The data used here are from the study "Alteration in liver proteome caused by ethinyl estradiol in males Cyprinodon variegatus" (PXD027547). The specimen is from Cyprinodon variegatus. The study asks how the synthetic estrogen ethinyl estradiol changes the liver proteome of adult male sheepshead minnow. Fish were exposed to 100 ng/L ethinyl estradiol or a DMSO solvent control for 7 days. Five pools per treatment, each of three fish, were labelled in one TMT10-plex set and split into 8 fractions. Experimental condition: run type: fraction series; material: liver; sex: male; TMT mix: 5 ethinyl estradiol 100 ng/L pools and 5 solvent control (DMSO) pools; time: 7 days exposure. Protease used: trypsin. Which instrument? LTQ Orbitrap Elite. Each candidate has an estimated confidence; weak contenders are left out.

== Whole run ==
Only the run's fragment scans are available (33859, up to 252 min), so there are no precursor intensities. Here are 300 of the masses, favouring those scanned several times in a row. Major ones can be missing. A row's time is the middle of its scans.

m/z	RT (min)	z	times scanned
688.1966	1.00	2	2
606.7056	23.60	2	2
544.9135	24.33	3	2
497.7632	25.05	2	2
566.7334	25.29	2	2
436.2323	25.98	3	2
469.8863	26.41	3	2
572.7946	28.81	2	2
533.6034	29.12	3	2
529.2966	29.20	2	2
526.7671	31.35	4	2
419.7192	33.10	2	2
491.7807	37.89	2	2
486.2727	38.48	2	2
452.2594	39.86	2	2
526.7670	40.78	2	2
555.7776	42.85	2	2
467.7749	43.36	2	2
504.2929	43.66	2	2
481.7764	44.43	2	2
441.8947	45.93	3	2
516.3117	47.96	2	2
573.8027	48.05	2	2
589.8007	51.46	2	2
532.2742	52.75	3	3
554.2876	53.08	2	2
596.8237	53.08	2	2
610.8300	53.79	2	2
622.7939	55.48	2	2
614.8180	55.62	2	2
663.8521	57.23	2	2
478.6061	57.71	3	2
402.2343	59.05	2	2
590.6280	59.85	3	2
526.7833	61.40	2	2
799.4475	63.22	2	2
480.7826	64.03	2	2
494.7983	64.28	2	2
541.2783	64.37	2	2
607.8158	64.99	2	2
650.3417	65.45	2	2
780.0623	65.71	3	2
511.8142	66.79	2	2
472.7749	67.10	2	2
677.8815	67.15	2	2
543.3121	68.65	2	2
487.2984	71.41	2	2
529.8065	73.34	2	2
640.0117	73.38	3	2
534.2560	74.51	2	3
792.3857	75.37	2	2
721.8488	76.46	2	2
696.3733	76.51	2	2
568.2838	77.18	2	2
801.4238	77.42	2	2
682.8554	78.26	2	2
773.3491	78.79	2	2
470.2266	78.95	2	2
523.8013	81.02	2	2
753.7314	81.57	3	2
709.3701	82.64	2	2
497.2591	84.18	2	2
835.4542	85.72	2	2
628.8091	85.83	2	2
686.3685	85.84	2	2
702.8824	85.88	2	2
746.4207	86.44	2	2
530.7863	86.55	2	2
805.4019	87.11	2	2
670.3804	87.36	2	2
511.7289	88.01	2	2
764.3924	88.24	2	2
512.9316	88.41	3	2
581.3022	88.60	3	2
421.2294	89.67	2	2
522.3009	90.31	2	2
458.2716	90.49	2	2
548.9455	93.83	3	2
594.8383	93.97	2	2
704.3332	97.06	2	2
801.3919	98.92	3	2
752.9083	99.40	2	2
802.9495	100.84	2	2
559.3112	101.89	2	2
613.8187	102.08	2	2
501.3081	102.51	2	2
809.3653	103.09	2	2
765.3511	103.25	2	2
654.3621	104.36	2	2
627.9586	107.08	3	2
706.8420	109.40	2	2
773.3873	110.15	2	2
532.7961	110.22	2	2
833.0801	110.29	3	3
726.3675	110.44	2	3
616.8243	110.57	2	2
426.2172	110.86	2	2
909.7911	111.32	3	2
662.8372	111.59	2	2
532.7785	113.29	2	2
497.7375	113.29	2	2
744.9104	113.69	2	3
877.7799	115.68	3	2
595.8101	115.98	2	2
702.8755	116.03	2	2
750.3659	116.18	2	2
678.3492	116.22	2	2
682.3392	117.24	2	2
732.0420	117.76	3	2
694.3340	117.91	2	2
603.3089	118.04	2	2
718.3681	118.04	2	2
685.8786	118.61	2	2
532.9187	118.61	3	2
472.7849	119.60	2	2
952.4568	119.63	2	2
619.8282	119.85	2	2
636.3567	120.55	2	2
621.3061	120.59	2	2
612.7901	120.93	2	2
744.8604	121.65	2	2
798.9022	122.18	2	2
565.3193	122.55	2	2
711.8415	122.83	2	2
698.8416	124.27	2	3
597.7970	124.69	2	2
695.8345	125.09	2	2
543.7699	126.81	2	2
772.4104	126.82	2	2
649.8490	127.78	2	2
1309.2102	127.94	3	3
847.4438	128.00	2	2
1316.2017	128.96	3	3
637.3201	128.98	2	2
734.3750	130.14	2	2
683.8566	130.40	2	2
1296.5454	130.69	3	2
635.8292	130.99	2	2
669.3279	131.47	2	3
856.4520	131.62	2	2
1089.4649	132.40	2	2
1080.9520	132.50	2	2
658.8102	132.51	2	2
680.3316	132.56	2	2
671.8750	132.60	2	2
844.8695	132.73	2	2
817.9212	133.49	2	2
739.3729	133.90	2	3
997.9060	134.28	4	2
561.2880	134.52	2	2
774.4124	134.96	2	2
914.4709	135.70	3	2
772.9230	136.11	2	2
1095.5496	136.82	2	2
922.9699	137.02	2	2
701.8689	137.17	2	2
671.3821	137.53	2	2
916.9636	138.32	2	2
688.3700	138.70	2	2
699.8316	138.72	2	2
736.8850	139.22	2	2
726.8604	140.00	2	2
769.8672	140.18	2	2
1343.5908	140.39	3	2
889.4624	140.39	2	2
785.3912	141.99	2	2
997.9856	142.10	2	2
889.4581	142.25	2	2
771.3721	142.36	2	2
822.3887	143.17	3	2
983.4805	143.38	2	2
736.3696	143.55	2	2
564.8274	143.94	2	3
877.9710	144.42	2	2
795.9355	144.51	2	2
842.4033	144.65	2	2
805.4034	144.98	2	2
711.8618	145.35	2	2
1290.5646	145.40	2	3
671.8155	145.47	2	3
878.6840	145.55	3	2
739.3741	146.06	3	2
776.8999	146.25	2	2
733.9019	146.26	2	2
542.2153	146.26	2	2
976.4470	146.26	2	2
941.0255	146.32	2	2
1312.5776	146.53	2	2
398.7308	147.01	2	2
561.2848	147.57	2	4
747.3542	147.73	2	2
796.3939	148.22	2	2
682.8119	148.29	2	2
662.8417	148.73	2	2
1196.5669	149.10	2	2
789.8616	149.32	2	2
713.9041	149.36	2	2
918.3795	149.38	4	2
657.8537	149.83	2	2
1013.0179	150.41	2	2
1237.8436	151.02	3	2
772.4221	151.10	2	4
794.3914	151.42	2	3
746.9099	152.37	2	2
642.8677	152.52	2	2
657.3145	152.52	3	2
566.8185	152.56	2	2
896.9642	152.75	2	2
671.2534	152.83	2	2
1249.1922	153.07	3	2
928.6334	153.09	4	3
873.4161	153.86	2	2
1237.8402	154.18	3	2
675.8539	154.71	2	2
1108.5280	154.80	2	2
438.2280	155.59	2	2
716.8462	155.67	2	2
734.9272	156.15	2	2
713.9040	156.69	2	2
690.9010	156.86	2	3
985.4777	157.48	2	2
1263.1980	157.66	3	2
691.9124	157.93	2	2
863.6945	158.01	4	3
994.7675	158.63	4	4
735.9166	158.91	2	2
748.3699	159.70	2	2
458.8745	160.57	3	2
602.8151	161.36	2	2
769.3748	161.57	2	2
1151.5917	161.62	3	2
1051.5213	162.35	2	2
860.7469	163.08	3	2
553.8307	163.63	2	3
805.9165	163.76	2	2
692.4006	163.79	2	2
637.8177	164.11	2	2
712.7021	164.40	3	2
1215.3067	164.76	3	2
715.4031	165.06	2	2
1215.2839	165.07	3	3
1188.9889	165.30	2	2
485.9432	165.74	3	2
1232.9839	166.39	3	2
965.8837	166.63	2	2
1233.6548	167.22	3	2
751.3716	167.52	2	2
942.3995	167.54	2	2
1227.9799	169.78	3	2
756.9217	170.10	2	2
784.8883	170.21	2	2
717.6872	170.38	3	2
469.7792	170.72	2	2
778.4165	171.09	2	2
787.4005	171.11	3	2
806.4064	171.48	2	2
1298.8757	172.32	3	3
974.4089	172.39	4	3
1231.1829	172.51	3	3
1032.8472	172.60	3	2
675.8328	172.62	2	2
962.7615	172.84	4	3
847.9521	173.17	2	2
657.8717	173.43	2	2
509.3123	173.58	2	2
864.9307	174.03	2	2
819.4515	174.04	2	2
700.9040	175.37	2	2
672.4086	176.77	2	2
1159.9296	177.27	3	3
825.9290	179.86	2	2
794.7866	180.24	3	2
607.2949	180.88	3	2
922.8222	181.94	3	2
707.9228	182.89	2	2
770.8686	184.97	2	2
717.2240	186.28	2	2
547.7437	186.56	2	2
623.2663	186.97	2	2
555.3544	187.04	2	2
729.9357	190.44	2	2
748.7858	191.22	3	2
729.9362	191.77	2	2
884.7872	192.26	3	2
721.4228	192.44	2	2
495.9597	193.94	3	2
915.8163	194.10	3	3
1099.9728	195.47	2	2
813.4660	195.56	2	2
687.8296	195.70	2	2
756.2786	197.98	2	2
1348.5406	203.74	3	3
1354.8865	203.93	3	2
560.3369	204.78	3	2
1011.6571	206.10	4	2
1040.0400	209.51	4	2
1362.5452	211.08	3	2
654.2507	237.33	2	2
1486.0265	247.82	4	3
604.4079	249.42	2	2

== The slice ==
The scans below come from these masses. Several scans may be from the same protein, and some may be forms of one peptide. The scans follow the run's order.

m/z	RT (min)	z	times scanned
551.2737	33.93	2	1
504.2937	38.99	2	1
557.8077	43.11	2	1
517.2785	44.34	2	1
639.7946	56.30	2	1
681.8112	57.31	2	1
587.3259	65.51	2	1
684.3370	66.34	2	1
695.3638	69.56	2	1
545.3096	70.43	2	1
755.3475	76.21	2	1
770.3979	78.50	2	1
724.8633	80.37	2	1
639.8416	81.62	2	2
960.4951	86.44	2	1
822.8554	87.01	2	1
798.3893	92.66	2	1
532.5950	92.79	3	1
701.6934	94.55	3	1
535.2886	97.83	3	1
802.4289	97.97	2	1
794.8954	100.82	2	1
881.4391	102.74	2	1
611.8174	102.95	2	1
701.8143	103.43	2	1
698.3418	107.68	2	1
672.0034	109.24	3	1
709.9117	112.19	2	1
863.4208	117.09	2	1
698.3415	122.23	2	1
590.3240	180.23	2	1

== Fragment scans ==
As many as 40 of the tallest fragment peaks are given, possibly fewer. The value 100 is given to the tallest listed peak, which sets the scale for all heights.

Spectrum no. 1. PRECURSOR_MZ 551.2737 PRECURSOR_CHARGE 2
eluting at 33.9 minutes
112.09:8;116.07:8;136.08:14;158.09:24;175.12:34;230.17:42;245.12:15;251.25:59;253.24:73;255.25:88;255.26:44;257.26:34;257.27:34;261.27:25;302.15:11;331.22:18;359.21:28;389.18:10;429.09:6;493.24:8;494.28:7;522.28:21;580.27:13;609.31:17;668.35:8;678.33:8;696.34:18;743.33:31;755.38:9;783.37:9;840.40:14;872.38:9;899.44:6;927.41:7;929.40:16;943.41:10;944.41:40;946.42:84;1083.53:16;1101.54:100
Assignment: (+229.16)-EYSSSGSR (confidence 99%)
Explained peaks:
112.09 imm R-17
136.08 imm Y
158.09 y1-17
175.12 y1
230.17 intact tag
245.12 y2-17
302.15 y3-17
331.22 a1
359.21 b1
389.18 y4-17
493.24 y5
494.28 a2
522.28 b2
580.27 y6
609.31 b3
668.35 a4
678.33 b4-18
696.34 b4
743.33 y7
755.38 a5
783.37 b5
840.40 b6
1101.54 prec

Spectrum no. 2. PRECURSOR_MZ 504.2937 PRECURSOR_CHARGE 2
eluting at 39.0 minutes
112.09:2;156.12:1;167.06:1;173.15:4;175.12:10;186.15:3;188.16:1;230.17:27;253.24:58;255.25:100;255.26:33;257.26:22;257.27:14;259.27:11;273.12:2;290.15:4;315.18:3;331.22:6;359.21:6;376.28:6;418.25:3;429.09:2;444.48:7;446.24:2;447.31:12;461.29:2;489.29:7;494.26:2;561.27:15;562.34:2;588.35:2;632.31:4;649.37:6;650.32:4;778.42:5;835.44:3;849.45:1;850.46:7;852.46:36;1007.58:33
Assignment: (+229.16)-TSATSRR (confidence 35%)
Explained peaks:
112.09 imm R-17
175.12 y1
230.17 intact tag
331.22 b1
418.25 b2
461.29 a3
489.29 b3
1007.58 prec

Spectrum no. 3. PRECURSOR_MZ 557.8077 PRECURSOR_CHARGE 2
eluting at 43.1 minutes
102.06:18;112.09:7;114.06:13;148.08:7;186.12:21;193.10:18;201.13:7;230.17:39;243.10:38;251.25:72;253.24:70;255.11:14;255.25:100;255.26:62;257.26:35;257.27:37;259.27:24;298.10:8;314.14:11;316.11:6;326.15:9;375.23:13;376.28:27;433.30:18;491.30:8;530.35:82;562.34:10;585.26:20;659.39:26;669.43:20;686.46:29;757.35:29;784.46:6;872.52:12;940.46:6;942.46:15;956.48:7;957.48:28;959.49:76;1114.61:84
Assignment: (+42.01)-AEADRPGK(+229.16) (confidence 99%)
Explained peaks:
102.06 imm E
112.09 imm R-17
114.06 b1
230.17 intact tag
243.10 b2
298.10 internal EAD-18
314.14 b3
316.11 internal EAD
376.28 y1
433.30 y2
530.35 y3
585.26 b5
669.43 y4-17
686.46 y4
784.46 y5-17
872.52 y6
1114.61 prec

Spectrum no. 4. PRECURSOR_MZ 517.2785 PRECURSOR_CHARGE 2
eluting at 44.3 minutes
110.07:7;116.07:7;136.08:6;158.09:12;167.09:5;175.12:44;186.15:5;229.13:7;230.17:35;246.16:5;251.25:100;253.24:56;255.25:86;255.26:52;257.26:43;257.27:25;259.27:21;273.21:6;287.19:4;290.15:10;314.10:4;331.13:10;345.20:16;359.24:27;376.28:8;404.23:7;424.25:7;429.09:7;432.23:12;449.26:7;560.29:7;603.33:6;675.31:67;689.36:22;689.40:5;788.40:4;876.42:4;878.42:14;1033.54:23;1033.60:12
Assignment: (+229.16)-DSQDLAR (confidence 90%)
Explained peaks:
158.09 y1-17
175.12 y1
229.13 y2-17
230.17 intact tag
246.16 y2
331.13 internal SQD
345.20 b1
359.24 y3
404.23 a2
432.23 b2
560.29 b3
675.31 b4
689.36 y6
788.40 b5

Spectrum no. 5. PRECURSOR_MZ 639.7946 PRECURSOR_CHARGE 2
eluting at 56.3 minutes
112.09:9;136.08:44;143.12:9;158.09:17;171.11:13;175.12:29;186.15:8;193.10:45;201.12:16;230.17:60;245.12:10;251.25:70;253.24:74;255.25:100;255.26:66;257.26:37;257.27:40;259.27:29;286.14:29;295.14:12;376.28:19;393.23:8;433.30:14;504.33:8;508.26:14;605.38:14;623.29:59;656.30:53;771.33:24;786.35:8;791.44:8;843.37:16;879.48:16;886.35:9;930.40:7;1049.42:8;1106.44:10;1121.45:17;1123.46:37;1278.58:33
Assignment: (+229.16)-YDDYGSSSR (confidence 99%)
Explained peaks:
112.09 imm R-17
136.08 imm Y
158.09 y1-17
175.12 y1
230.17 intact tag
245.12 y2-17
393.23 b1
508.26 b2
623.29 b3
656.30 y6
771.33 y7
786.35 b4
843.37 b5
886.35 y8
930.40 b6
1278.58 prec

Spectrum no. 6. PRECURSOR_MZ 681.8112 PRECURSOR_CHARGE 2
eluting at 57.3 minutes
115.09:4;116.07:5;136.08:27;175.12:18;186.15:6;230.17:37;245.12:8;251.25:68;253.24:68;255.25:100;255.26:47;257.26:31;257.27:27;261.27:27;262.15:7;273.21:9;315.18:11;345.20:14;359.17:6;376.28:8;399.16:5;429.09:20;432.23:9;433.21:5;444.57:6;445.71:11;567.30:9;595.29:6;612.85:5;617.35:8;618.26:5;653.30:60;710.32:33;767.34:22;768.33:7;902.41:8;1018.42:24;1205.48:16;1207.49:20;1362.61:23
Assignment: (+229.16)-DSYDGYGNSR (confidence 99%)
Explained peaks:
136.08 imm Y
175.12 y1
230.17 intact tag
245.12 y2-17
262.15 y2
345.20 b1
359.17 y3-17
432.23 b2
433.21 y4
567.30 a3
595.29 b3
653.30 y6
710.32 b4
767.34 b5
768.33 y7
1018.42 y9
1362.61 prec

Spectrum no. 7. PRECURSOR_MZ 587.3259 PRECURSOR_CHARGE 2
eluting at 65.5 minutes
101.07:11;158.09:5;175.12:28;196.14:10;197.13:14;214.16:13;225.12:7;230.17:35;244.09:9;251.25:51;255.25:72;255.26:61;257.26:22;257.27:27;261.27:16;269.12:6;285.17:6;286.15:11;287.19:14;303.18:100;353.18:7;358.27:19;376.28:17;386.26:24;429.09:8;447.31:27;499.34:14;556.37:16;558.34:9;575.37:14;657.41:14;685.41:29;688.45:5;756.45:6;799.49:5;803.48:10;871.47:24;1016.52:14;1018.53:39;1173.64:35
Assignment: (+229.16)-GVLGEADQR (confidence 99%)
Explained peaks:
101.07 imm Q
158.09 y1-17
175.12 y1
230.17 intact tag
285.17 y2-18
286.15 y2-17
287.19 b1
303.18 y2
358.27 a2
386.26 b2
499.34 b3
556.37 b4
657.41 a5
685.41 b5
756.45 b6
871.47 b7
1173.64 prec

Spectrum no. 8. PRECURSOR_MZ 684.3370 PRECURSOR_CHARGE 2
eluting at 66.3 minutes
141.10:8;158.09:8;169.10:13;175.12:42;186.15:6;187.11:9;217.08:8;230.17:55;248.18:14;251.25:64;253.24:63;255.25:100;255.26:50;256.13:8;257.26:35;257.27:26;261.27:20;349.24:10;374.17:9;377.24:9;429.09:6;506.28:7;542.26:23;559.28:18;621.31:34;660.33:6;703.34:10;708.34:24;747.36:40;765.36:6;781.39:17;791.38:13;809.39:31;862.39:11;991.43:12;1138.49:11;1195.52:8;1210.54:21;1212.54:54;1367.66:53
Assignment: (+229.16)-FEDSTPASER (confidence 99%)
Explained peaks:
158.09 y1-17
175.12 y1
230.17 intact tag
256.13 internal PAS
349.24 a1
374.17 y3-17
377.24 b1
506.28 b2
542.26 y5-17
559.28 y5
621.31 b3
660.33 y6
708.34 b4
747.36 y7
781.39 a5
791.38 b5-18
809.39 b5
862.39 y8
991.43 y9
1367.66 prec

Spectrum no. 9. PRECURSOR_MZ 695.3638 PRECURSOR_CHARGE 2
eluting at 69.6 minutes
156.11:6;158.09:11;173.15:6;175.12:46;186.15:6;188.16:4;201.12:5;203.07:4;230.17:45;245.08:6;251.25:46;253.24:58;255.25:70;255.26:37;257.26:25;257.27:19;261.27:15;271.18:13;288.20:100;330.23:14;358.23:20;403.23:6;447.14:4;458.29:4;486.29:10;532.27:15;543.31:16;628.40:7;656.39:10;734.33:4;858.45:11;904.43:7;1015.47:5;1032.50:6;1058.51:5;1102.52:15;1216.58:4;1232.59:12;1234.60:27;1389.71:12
Assignment: (+229.16)-QQGLSDEDLR (confidence 99%)
Explained peaks:
158.09 y1-17
175.12 y1
201.12 internal LS
203.07 internal SD
230.17 intact tag
245.08 internal DE
271.18 y2-17
288.20 y2
330.23 a1
358.23 b1
403.23 y3
447.14 internal SDED
458.29 a2
486.29 b2
532.27 y4
543.31 b3
628.40 a4
656.39 b4
734.33 y6
858.45 b6
904.43 y8
1015.47 y9-17
1032.50 y9
1102.52 b8
1389.71 prec

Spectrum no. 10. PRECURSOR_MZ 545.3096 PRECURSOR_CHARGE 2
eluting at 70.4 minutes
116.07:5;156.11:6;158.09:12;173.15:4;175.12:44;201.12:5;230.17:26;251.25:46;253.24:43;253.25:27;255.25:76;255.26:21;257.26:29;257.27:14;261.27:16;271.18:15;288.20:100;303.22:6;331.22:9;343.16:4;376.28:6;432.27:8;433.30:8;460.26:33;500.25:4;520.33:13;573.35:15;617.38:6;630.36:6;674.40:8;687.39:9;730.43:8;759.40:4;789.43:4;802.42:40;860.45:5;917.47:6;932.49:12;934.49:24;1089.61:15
Assignment: (+229.16)-TEINDLR (confidence 99%)
Explained peaks:
158.09 y1-17
175.12 y1
230.17 intact tag
271.18 y2-17
288.20 y2
303.22 a1
331.22 b1
343.16 internal IND
432.27 a2
460.26 b2
500.25 y4-17
573.35 b3
630.36 y5
687.39 b4
759.40 y6
802.42 b5
1089.61 prec

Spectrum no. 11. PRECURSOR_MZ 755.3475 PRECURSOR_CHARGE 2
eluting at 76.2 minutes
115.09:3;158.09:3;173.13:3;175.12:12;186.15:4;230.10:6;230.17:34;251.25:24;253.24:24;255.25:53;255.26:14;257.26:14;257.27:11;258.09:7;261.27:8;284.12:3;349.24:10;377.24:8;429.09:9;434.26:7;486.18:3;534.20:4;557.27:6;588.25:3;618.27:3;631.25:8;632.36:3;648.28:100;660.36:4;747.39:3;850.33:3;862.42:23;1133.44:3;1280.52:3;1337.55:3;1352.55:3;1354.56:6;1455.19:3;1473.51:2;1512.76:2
Assignment: (+229.16)-FGPESDPC(+57.02)SER (confidence 99%)
Explained peaks:
158.09 y1-17
175.12 y1
230.10 internal PC(+57.02)-28
230.17 intact tag
258.09 internal PC(+57.02)
284.12 internal GPE
349.24 a1
377.24 b1
434.26 b2
534.20 y4-17
631.25 y5-17
632.36 a4
648.28 y5
660.36 b4
747.39 b5
850.33 y7
862.42 b6

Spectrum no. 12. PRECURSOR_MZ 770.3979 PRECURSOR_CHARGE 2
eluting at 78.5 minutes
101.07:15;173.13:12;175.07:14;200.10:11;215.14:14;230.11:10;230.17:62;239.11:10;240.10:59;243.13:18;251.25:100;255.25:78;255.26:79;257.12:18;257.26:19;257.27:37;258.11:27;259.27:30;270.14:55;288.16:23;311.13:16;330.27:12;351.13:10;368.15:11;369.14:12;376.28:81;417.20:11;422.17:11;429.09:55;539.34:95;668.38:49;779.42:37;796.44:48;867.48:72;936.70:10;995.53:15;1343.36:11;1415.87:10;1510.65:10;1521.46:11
Assignment: SSIEQQAQEYK(+229.16) (confidence 99%)
Explained peaks:
101.07 imm Q
175.07 b2
230.17 intact tag
270.14 b3-18
288.16 b3
376.28 y1
417.20 b4
539.34 y2
668.38 y3
779.42 y4-17
796.44 y4
867.48 y5
995.53 y6

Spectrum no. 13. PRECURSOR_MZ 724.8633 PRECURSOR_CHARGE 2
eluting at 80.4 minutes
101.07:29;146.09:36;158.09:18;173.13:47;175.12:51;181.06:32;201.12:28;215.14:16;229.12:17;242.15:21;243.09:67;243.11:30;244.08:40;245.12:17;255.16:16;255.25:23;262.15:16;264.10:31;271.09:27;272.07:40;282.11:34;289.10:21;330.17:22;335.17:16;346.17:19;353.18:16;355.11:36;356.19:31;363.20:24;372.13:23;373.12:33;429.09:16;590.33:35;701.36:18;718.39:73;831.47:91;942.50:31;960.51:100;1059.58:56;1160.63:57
Assignment: QC(+57.02)TVEIQNLTSR (confidence 99%)
Explained peaks:
101.07 a1
158.09 y1-17
173.13 internal TV-28
175.12 y1
201.12 internal TV
215.14 internal LT
229.12 internal VE
242.15 internal IQ
243.11 internal QN
245.12 y2-17
262.15 y2
271.09 b2-18
272.07 b2-17
289.10 b2
330.17 internal TVE
346.17 y3-17
356.19 internal IQN
363.20 y3
372.13 b3-18
373.12 b3-17
590.33 y5
701.36 y6-17
718.39 y6
831.47 y7
942.50 y8-18
960.51 y8
1059.58 y9
1160.63 y10

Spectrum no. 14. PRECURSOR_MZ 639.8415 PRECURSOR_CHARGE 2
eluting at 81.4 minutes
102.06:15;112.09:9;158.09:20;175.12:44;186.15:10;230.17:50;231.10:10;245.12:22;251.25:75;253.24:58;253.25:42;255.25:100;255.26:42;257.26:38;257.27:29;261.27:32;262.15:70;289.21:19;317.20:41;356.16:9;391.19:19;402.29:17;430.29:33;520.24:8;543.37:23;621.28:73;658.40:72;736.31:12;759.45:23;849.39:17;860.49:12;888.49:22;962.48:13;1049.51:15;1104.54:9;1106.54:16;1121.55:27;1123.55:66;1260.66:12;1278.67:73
Assignment: (+229.16)-SLLDTEESR (confidence 99%)
Explained peaks:
102.06 imm E
112.09 imm R-17
158.09 y1-17
175.12 y1
230.17 intact tag
231.10 internal TE
245.12 y2-17
262.15 y2
289.21 a1
317.20 b1
391.19 y3
402.29 a2
430.29 b2
520.24 y4
543.37 b3
621.28 y5
658.40 b4
736.31 y6
759.45 b5
849.39 y7
860.49 a6
888.49 b6
962.48 y8
1278.67 prec

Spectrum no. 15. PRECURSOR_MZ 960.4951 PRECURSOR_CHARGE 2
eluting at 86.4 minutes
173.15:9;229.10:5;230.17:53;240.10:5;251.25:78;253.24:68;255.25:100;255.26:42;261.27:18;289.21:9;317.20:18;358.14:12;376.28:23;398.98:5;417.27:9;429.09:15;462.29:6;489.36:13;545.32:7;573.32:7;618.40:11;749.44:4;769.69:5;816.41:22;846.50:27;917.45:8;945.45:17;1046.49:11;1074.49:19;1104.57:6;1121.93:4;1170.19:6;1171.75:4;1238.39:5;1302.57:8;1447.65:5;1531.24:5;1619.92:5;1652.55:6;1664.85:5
Assignment: (+229.16)-SQQQDEEPMEIK(+229.16) (confidence 99%)
Explained peaks:
230.17 intact tag
289.21 a1
317.20 b1
358.14 internal EPM
376.28 y1
417.27 a2
489.36 y2
545.32 a3
573.32 b3
618.40 y3
749.44 y4
816.41 b5
846.50 y5
917.45 a6
945.45 b6
1046.49 a7
1074.49 b7
1104.57 y7
1302.57 b9

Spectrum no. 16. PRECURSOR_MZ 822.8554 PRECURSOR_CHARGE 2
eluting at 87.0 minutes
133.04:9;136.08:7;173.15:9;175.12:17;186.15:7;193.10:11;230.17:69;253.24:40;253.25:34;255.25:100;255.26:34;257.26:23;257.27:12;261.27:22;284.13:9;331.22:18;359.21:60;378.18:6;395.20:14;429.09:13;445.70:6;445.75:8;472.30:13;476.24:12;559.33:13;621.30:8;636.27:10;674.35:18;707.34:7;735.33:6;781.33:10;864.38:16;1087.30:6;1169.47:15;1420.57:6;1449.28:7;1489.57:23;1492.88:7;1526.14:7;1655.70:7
Assignment: (+229.16)-MDC(+57.02)VEC(+57.02)PEGYR (confidence 99%)
Explained peaks:
133.04 imm C(cam)
136.08 imm Y
175.12 y1
230.17 intact tag
378.18 y3-17
395.20 y3
476.24 b2
621.30 y5
636.27 b3
707.34 a4
735.33 b4
781.33 y6
864.38 b5
1169.47 y9

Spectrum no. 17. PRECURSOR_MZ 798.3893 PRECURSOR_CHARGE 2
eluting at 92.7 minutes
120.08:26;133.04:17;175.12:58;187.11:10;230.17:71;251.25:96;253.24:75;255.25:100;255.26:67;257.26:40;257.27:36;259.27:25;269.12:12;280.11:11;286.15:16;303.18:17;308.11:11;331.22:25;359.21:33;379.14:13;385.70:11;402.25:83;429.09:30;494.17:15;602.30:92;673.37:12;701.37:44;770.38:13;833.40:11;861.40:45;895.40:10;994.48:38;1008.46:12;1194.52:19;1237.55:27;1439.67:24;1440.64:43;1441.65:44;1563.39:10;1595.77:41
Assignment: (+229.16)-EAGDVC(+57.02)FADVQR (confidence 99%)
Explained peaks:
120.08 imm F
133.04 imm C(cam)
175.12 y1
230.17 intact tag
286.15 y2-17
303.18 y2
331.22 a1
359.21 b1
379.14 internal C(+57.02)FA
402.25 y3
494.17 internal C(+57.02)FAD
602.30 b4
673.37 a5
701.37 b5
833.40 a6
861.40 b6
895.40 y7
994.48 y8
1008.46 b7
1194.52 b9
1237.55 y11
1595.77 prec

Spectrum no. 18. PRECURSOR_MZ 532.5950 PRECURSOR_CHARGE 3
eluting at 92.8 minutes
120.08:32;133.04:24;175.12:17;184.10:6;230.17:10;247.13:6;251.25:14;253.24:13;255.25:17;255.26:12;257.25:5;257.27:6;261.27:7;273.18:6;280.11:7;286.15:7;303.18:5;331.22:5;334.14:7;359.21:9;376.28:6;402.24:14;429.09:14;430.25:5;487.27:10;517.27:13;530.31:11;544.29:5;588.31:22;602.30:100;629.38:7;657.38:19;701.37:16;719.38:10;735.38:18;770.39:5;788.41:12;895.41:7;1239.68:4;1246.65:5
Same neutral mass as scan 17, at another charge and at about the same time. The peaks in common include that scan's b1, b4, b5, y1, y2, y3 and y7.
Assignment: (+229.16)-EAGDVC(+57.02)FADVQR (confidence 99%)
Explained peaks:
120.08 imm F
133.04 imm C(cam)
175.12 y1
230.17 intact tag
286.15 y2-17
303.18 y2
331.22 a1
334.14 internal FAD
359.21 b1
402.24 y3
430.25 b2
487.27 b3
517.27 y4
588.31 y5
602.30 b4
701.37 b5
735.38 y6
895.41 y7

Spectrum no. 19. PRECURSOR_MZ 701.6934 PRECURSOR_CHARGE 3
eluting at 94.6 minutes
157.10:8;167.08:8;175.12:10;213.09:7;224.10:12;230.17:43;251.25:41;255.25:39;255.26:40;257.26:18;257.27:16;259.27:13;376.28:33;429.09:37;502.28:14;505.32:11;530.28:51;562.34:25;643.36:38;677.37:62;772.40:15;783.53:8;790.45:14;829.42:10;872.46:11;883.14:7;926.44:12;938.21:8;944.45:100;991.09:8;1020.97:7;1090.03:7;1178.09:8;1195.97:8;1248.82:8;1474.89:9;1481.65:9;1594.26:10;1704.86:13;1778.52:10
Assignment: (+229.16)-GNELEGDPSGGALN(+0.98)GEK(+229.16) (confidence 90%)
Explained peaks:
213.09 internal DP
230.17 intact tag
376.28 y1
502.28 a3
505.32 y2
530.28 b3
562.34 y3
643.36 b4
677.37 y4
772.40 b5
790.45 y5
829.42 b6
926.44 b7-18
944.45 b7

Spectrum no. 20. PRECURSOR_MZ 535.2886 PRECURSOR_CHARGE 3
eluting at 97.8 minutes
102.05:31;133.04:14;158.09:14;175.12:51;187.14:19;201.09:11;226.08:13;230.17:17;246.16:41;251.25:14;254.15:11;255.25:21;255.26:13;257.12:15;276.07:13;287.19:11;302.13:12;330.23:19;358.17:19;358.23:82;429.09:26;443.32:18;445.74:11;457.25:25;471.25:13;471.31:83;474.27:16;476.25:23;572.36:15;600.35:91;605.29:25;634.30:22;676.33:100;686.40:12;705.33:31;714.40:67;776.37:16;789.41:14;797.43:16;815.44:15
Assignment: (+229.16)-GALENTLAETEAR (confidence 99%)
Explained peaks:
102.05 imm E
158.09 y1-17
175.12 y1
201.09 internal AE
230.17 intact tag
246.16 y2
287.19 b1
302.13 internal AET
330.23 a2
358.17 y3-17
358.23 b2
443.32 a3
471.31 b3
476.25 y4
572.36 a4
600.35 b4
605.29 y5
676.33 y6
686.40 a5
714.40 b5
789.41 y7
797.43 b6-18
815.44 b6

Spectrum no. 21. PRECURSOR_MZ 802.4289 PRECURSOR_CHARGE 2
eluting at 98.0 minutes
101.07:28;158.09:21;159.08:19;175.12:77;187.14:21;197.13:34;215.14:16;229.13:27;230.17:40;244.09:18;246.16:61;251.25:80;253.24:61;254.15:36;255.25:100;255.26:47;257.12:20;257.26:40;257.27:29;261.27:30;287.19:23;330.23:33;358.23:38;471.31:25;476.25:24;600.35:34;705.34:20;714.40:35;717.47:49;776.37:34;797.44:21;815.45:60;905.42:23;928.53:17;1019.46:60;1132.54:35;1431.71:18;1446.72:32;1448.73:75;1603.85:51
Same neutral mass as scan 20, at another charge and at about the same time. The peaks in common include scan 20's b2, b3, b4, b5, b6, y1, y2 and y4.
Assignment: (+229.16)-GALENTLAETEAR (confidence 99%)
Explained peaks:
158.09 y1-17
175.12 y1
229.13 y2-17
230.17 intact tag
246.16 y2
287.19 b1
330.23 a2
358.23 b2
471.31 b3
476.25 y4
600.35 b4
714.40 b5
797.44 b6-18
815.45 b6
928.53 b7
1603.85 prec

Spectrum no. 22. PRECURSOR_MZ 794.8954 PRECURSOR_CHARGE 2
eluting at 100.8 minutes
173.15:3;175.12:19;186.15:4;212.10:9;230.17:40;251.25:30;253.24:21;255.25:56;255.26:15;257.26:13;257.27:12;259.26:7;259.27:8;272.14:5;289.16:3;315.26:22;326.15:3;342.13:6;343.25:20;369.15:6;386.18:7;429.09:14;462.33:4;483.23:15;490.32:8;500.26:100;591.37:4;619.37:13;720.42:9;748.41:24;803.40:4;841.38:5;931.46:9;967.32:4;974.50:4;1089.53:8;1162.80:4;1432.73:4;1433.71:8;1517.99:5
Assignment: (+229.16)-LFEEPEDPNNR (confidence 99%)
Explained peaks:
175.12 y1
212.10 internal PN
230.17 intact tag
272.14 y2-17
289.16 y2
315.26 a1
326.15 internal PNN
342.13 internal PED
343.25 b1
386.18 y3-17
462.33 a2
483.23 y4-17
490.32 b2
500.26 y4
591.37 a3
619.37 b3
720.42 a4
748.41 b4
841.38 y7
974.50 b6
1089.53 b7

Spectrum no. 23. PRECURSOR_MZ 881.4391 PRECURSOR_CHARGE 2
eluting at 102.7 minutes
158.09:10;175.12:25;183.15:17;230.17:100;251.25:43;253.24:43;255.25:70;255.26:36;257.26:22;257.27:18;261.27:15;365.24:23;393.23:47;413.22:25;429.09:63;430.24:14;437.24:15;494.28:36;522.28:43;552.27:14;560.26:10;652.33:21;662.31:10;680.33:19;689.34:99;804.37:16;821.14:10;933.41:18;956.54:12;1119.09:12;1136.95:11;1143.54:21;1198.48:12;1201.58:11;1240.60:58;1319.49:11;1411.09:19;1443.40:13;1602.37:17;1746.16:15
Assignment: (+229.16)-YEPPIEDGAMPSAR (confidence 99%)
Explained peaks:
158.09 y1-17
175.12 y1
230.17 intact tag
365.24 a1
393.23 b1
413.22 y4-17
430.24 y4
437.24 internal EPPI
494.28 a2
522.28 b2
552.27 internal PPIED
689.34 y7
804.37 y8
933.41 y9
1143.54 y11
1201.58 b9
1240.60 y12

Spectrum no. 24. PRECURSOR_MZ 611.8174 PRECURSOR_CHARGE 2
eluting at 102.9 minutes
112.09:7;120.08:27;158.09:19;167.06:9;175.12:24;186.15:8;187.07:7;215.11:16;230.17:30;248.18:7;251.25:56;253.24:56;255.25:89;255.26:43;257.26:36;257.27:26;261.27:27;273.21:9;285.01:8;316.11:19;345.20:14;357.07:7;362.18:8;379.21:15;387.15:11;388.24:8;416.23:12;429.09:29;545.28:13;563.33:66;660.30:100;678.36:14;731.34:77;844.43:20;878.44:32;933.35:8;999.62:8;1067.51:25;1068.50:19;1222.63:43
Assignment: (+229.16)-DAEDAIFGR (confidence 99%)
Explained peaks:
112.09 imm R-17
120.08 imm F
158.09 y1-17
175.12 y1
187.07 internal DA
215.11 y2-17
230.17 intact tag
316.11 internal AED
345.20 b1
362.18 y3-17
379.21 y3
387.15 internal AEDA
388.24 a2
416.23 b2
545.28 b3
563.33 y5
660.30 b4
678.36 y6
731.34 b5
844.43 b6
878.44 y8
1222.63 prec

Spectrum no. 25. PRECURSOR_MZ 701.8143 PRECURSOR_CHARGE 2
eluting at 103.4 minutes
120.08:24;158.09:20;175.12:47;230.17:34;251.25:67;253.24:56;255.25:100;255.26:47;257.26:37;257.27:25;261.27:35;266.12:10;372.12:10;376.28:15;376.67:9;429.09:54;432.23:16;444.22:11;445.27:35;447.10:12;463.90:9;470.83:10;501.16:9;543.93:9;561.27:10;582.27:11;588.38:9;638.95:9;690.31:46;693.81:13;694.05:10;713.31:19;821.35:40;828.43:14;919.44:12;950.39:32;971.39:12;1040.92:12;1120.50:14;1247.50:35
Assignment: (+229.16)-SDEEMEMFR (confidence 99%)
Explained peaks:
120.08 imm F
158.09 y1-17
175.12 y1
230.17 intact tag
432.23 b2
561.27 b3
582.27 y4
690.31 b4
713.31 y5
821.35 b5
950.39 b6
971.39 y7

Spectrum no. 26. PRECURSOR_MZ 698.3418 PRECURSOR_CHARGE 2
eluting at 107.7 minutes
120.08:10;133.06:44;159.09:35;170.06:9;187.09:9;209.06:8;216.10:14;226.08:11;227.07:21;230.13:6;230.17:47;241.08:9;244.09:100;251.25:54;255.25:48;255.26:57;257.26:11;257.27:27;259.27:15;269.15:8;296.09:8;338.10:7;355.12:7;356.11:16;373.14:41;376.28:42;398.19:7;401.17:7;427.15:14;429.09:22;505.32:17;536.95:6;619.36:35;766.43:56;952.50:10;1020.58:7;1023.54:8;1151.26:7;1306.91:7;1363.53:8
Assignment: DQEAWFNEK(+229.16) (confidence 99%)
Explained peaks:
120.08 imm F
159.09 imm W
216.10 a2
226.08 b2-18
227.07 b2-17
230.17 intact tag
244.09 b2
355.12 b3-18
356.11 b3-17
373.14 b3
376.28 y1
427.15 b4-17
505.32 y2
619.36 y3
766.43 y4
952.50 y5
1023.54 y6

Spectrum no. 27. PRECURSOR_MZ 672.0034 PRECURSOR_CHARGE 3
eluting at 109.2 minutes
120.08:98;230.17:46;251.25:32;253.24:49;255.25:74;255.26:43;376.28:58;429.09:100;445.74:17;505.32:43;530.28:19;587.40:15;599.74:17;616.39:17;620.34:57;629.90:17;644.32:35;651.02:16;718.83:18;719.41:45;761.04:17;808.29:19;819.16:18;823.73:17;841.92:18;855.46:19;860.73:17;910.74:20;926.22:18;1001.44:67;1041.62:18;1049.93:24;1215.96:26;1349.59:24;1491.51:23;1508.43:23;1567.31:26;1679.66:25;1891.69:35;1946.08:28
Assignment: (+229.16)-QDGNNQDFFVDEK(+229.16) (confidence 99%)
Explained peaks:
120.08 imm F
230.17 intact tag
376.28 y1
505.32 y2
530.28 b3
620.34 y3
644.32 b4
719.41 y4
1001.44 b7

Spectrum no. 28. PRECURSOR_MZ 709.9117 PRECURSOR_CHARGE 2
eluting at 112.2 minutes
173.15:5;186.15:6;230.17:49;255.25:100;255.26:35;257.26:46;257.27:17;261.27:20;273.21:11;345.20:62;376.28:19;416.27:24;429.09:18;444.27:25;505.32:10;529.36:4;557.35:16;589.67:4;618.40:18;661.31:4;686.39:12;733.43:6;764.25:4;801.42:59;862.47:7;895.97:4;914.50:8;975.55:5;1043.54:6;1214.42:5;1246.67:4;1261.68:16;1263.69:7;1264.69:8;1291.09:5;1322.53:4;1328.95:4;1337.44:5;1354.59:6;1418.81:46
Assignment: (+229.16)-DVLEDLEK(+229.16) (confidence 50%); (+229.16)-DVIEDIEK(+229.16) (confidence 50%)
The sequence fits with Ile and with Leu.
Explained peaks under the best match:
230.17 intact tag
345.20 b1
376.28 y1
416.27 a2
444.27 b2
505.32 y2
529.36 a3
557.35 b3
618.40 y3
686.39 b4
733.43 y4
801.42 b5
862.47 y5
914.50 b6
975.55 y6
1043.54 b7
1418.81 prec

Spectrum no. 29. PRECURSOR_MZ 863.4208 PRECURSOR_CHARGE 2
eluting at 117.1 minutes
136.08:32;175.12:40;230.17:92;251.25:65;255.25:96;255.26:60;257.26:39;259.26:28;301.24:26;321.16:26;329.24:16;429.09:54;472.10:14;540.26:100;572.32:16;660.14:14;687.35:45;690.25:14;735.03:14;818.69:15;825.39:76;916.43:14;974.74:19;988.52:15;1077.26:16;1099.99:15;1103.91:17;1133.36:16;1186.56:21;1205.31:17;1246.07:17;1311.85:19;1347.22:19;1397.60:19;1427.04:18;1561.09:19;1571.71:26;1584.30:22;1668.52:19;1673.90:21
Assignment: (+229.16)-VGADDVDGIDMAYR (confidence 90%)
Explained peaks:
136.08 imm Y
175.12 y1
230.17 intact tag
301.24 a1
321.16 y2-17
329.24 b1
540.26 y4
572.32 b4
687.35 b5
825.39 y7
1397.60 y13

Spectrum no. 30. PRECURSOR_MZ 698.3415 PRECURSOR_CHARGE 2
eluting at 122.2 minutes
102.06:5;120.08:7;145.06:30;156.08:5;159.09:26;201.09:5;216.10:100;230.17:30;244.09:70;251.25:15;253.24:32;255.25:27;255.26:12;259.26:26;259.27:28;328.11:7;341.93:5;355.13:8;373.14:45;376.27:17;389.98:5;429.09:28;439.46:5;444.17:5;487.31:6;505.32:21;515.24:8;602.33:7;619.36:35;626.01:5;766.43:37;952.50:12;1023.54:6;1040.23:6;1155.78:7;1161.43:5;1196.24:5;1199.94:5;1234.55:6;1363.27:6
Same precursor as scan 26, but 15 min later. Recurring here: scan 26's b2, b3, y1, y2, y3, y4, y5 and y6.
Assignment: DQEAWFNEK(+229.16) (confidence 99%)
Explained peaks:
102.06 imm E
120.08 imm F
159.09 imm W
201.09 internal EA
216.10 a2
230.17 intact tag
244.09 b2
355.13 b3-18
373.14 b3
376.27 y1
444.17 b4
487.31 y2-18
505.32 y2
602.33 y3-17
619.36 y3
766.43 y4
952.50 y5
1023.54 y6

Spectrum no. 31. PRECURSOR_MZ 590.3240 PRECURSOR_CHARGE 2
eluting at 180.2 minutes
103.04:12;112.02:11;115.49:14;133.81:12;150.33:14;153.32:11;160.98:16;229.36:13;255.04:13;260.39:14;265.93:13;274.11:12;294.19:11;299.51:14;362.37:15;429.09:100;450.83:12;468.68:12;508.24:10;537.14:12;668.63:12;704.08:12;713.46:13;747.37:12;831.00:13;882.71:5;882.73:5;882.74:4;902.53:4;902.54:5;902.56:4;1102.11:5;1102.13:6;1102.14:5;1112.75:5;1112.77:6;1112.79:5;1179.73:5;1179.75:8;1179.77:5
Assignment: no peptide assigned

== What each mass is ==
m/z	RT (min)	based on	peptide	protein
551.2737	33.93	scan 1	(+229.16)-EYSSSGSR	RNA binding motif protein X-linked (A0A3Q2FP51)
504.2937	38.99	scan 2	(+229.16)-TSATSRR (only a guess)	Elastin microfibril interfacer 1b (A0A3Q2C848), if the peptide is right
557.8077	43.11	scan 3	(+42.01)-AEADRPGK(+229.16)	RNA binding motif protein X-linked (A0A3Q2FP51)
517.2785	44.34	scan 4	(+229.16)-DSQDLAR	N-acetylneuraminate lyase (A0A3Q2EBP0)
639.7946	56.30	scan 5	(+229.16)-YDDYGSSSR	RNA binding motif protein X-linked (A0A3Q2FP51)
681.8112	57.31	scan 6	(+229.16)-DSYDGYGNSR	RNA binding motif protein X-linked (A0A3Q2FP51)
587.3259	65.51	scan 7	(+229.16)-GVLGEADQR	AARS
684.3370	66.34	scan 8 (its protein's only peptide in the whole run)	(+229.16)-FEDSTPASER	Heat shock protein 75 kDa, mitochondrial (A0A3Q2FGD8) (rests on one peptide)
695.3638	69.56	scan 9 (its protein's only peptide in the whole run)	(+229.16)-QQGLSDEDLR	aromatase (A0A3Q2D765) (rests on one peptide)
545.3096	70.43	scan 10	(+229.16)-TEINDLR	Si:ch211-156l18.7 (A0A3Q2EF51)
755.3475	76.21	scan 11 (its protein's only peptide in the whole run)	(+229.16)-FGPESDPC(+57.02)SER	NudC domain-containing protein 1 (A0A3Q2GLS4) (rests on one peptide)
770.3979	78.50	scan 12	SSIEQQAQEYK(+229.16)	Si:ch211-156l18.7 (A0A3Q2EF51)
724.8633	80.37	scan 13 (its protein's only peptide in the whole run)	QC(+57.02)TVEIQNLTSR	DELTA-stichotoxin-Hmg2b-like (A0A3Q2CMT3) (rests on one peptide)
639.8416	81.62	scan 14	(+229.16)-SLLDTEESR	Si:ch211-156l18.7 (A0A3Q2EF51)
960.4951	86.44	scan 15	(+229.16)-SQQQDEEPMEIK(+229.16)	non-specific serine/threonine protein kinase (A0A3Q2DB85)
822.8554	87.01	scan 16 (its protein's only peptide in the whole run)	(+229.16)-MDC(+57.02)VEC(+57.02)PEGYR	Filamin C, gamma b (actin binding protein 280) (A0A3Q2CV00) (rests on one peptide)
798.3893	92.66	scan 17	(+229.16)-EAGDVC(+57.02)FADVQR	Serine/arginine-rich splicing factor 9 (A0A3Q2EHH1)
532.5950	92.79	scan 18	(+229.16)-EAGDVC(+57.02)FADVQR	Serine/arginine-rich splicing factor 9 (A0A3Q2EHH1)
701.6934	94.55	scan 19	(+229.16)-GNELEGDPSGGALN(+0.98)GEK(+229.16)	Elastin microfibril interfacer 1b (A0A3Q2C848)
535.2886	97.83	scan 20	(+229.16)-GALENTLAETEAR	Si:ch211-156l18.7 (A0A3Q2EF51)
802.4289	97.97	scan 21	(+229.16)-GALENTLAETEAR	Si:ch211-156l18.7 (A0A3Q2EF51)
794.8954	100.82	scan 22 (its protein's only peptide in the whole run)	(+229.16)-LFEEPEDPNNR	Serine/threonine-protein phosphatase 2A 55 kDa regulatory subunit B (A0A3Q2D9D9) (rests on one peptide)
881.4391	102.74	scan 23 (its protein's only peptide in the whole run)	(+229.16)-YEPPIEDGAMPSAR	F-actin-capping protein subunit beta (A0A3Q2DKA6) (rests on one peptide)
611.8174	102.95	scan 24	(+229.16)-DAEDAIFGR	Serine/arginine-rich splicing factor 9 (A0A3Q2EHH1)
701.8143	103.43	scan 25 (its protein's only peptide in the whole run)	(+229.16)-SDEEMEMFR	Large ribosomal subunit protein uL3m (A0A3Q2CVI9) (rests on one peptide)
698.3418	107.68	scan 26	DQEAWFNEK(+229.16)	Si:ch211-156l18.7 (A0A3Q2EF51)
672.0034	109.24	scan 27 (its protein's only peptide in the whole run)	(+229.16)-QDGNNQDFFVDEK(+229.16)	long-chain-fatty-acid--CoA ligase (A0A3Q2DG37) (rests on one peptide)
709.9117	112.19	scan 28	(+229.16)-DVLEDLEK(+229.16) (I or L uncertain)	N-acetylneuraminate lyase (A0A3Q2EBP0)
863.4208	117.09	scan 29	(+229.16)-VGADDVDGIDMAYR	AARS
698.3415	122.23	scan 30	DQEAWFNEK(+229.16)	Si:ch211-156l18.7 (A0A3Q2EF51)
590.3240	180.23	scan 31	unknown	-

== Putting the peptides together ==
- Scans 1, 3, 5 and 6: 4 peptides of RNA binding motif protein X-linked (A0A3Q2FP51). These scans cover residues 2-9, 233-240, 276-285 and 306-314 of its 385 residues.
- Scans 4 and 28: 2 peptides of N-acetylneuraminate lyase (A0A3Q2EBP0). These scans cover residues 93-99 and 158-165 of its 305 residues.
- Scans 7 and 29: 2 peptides of Alanine--tRNA ligase (AARS, A0A3Q2FR60). These scans cover residues 132-145 and 466-474 of its 815 residues.
- Scans 10, 12, 14, 20, 21, 26 and 30: 5 peptides of Si:ch211-156l18.7 (A0A3Q2EF51). These scans cover residues 249-257, 277-283, 301-313, 337-347 and 365-373 of its 373 residues.
- Scans 17, 18 and 24: 2 peptides of Serine/arginine-rich splicing factor 9 (A0A3Q2EHH1). These scans cover residues 54-62 and 129-140 of its 244 residues.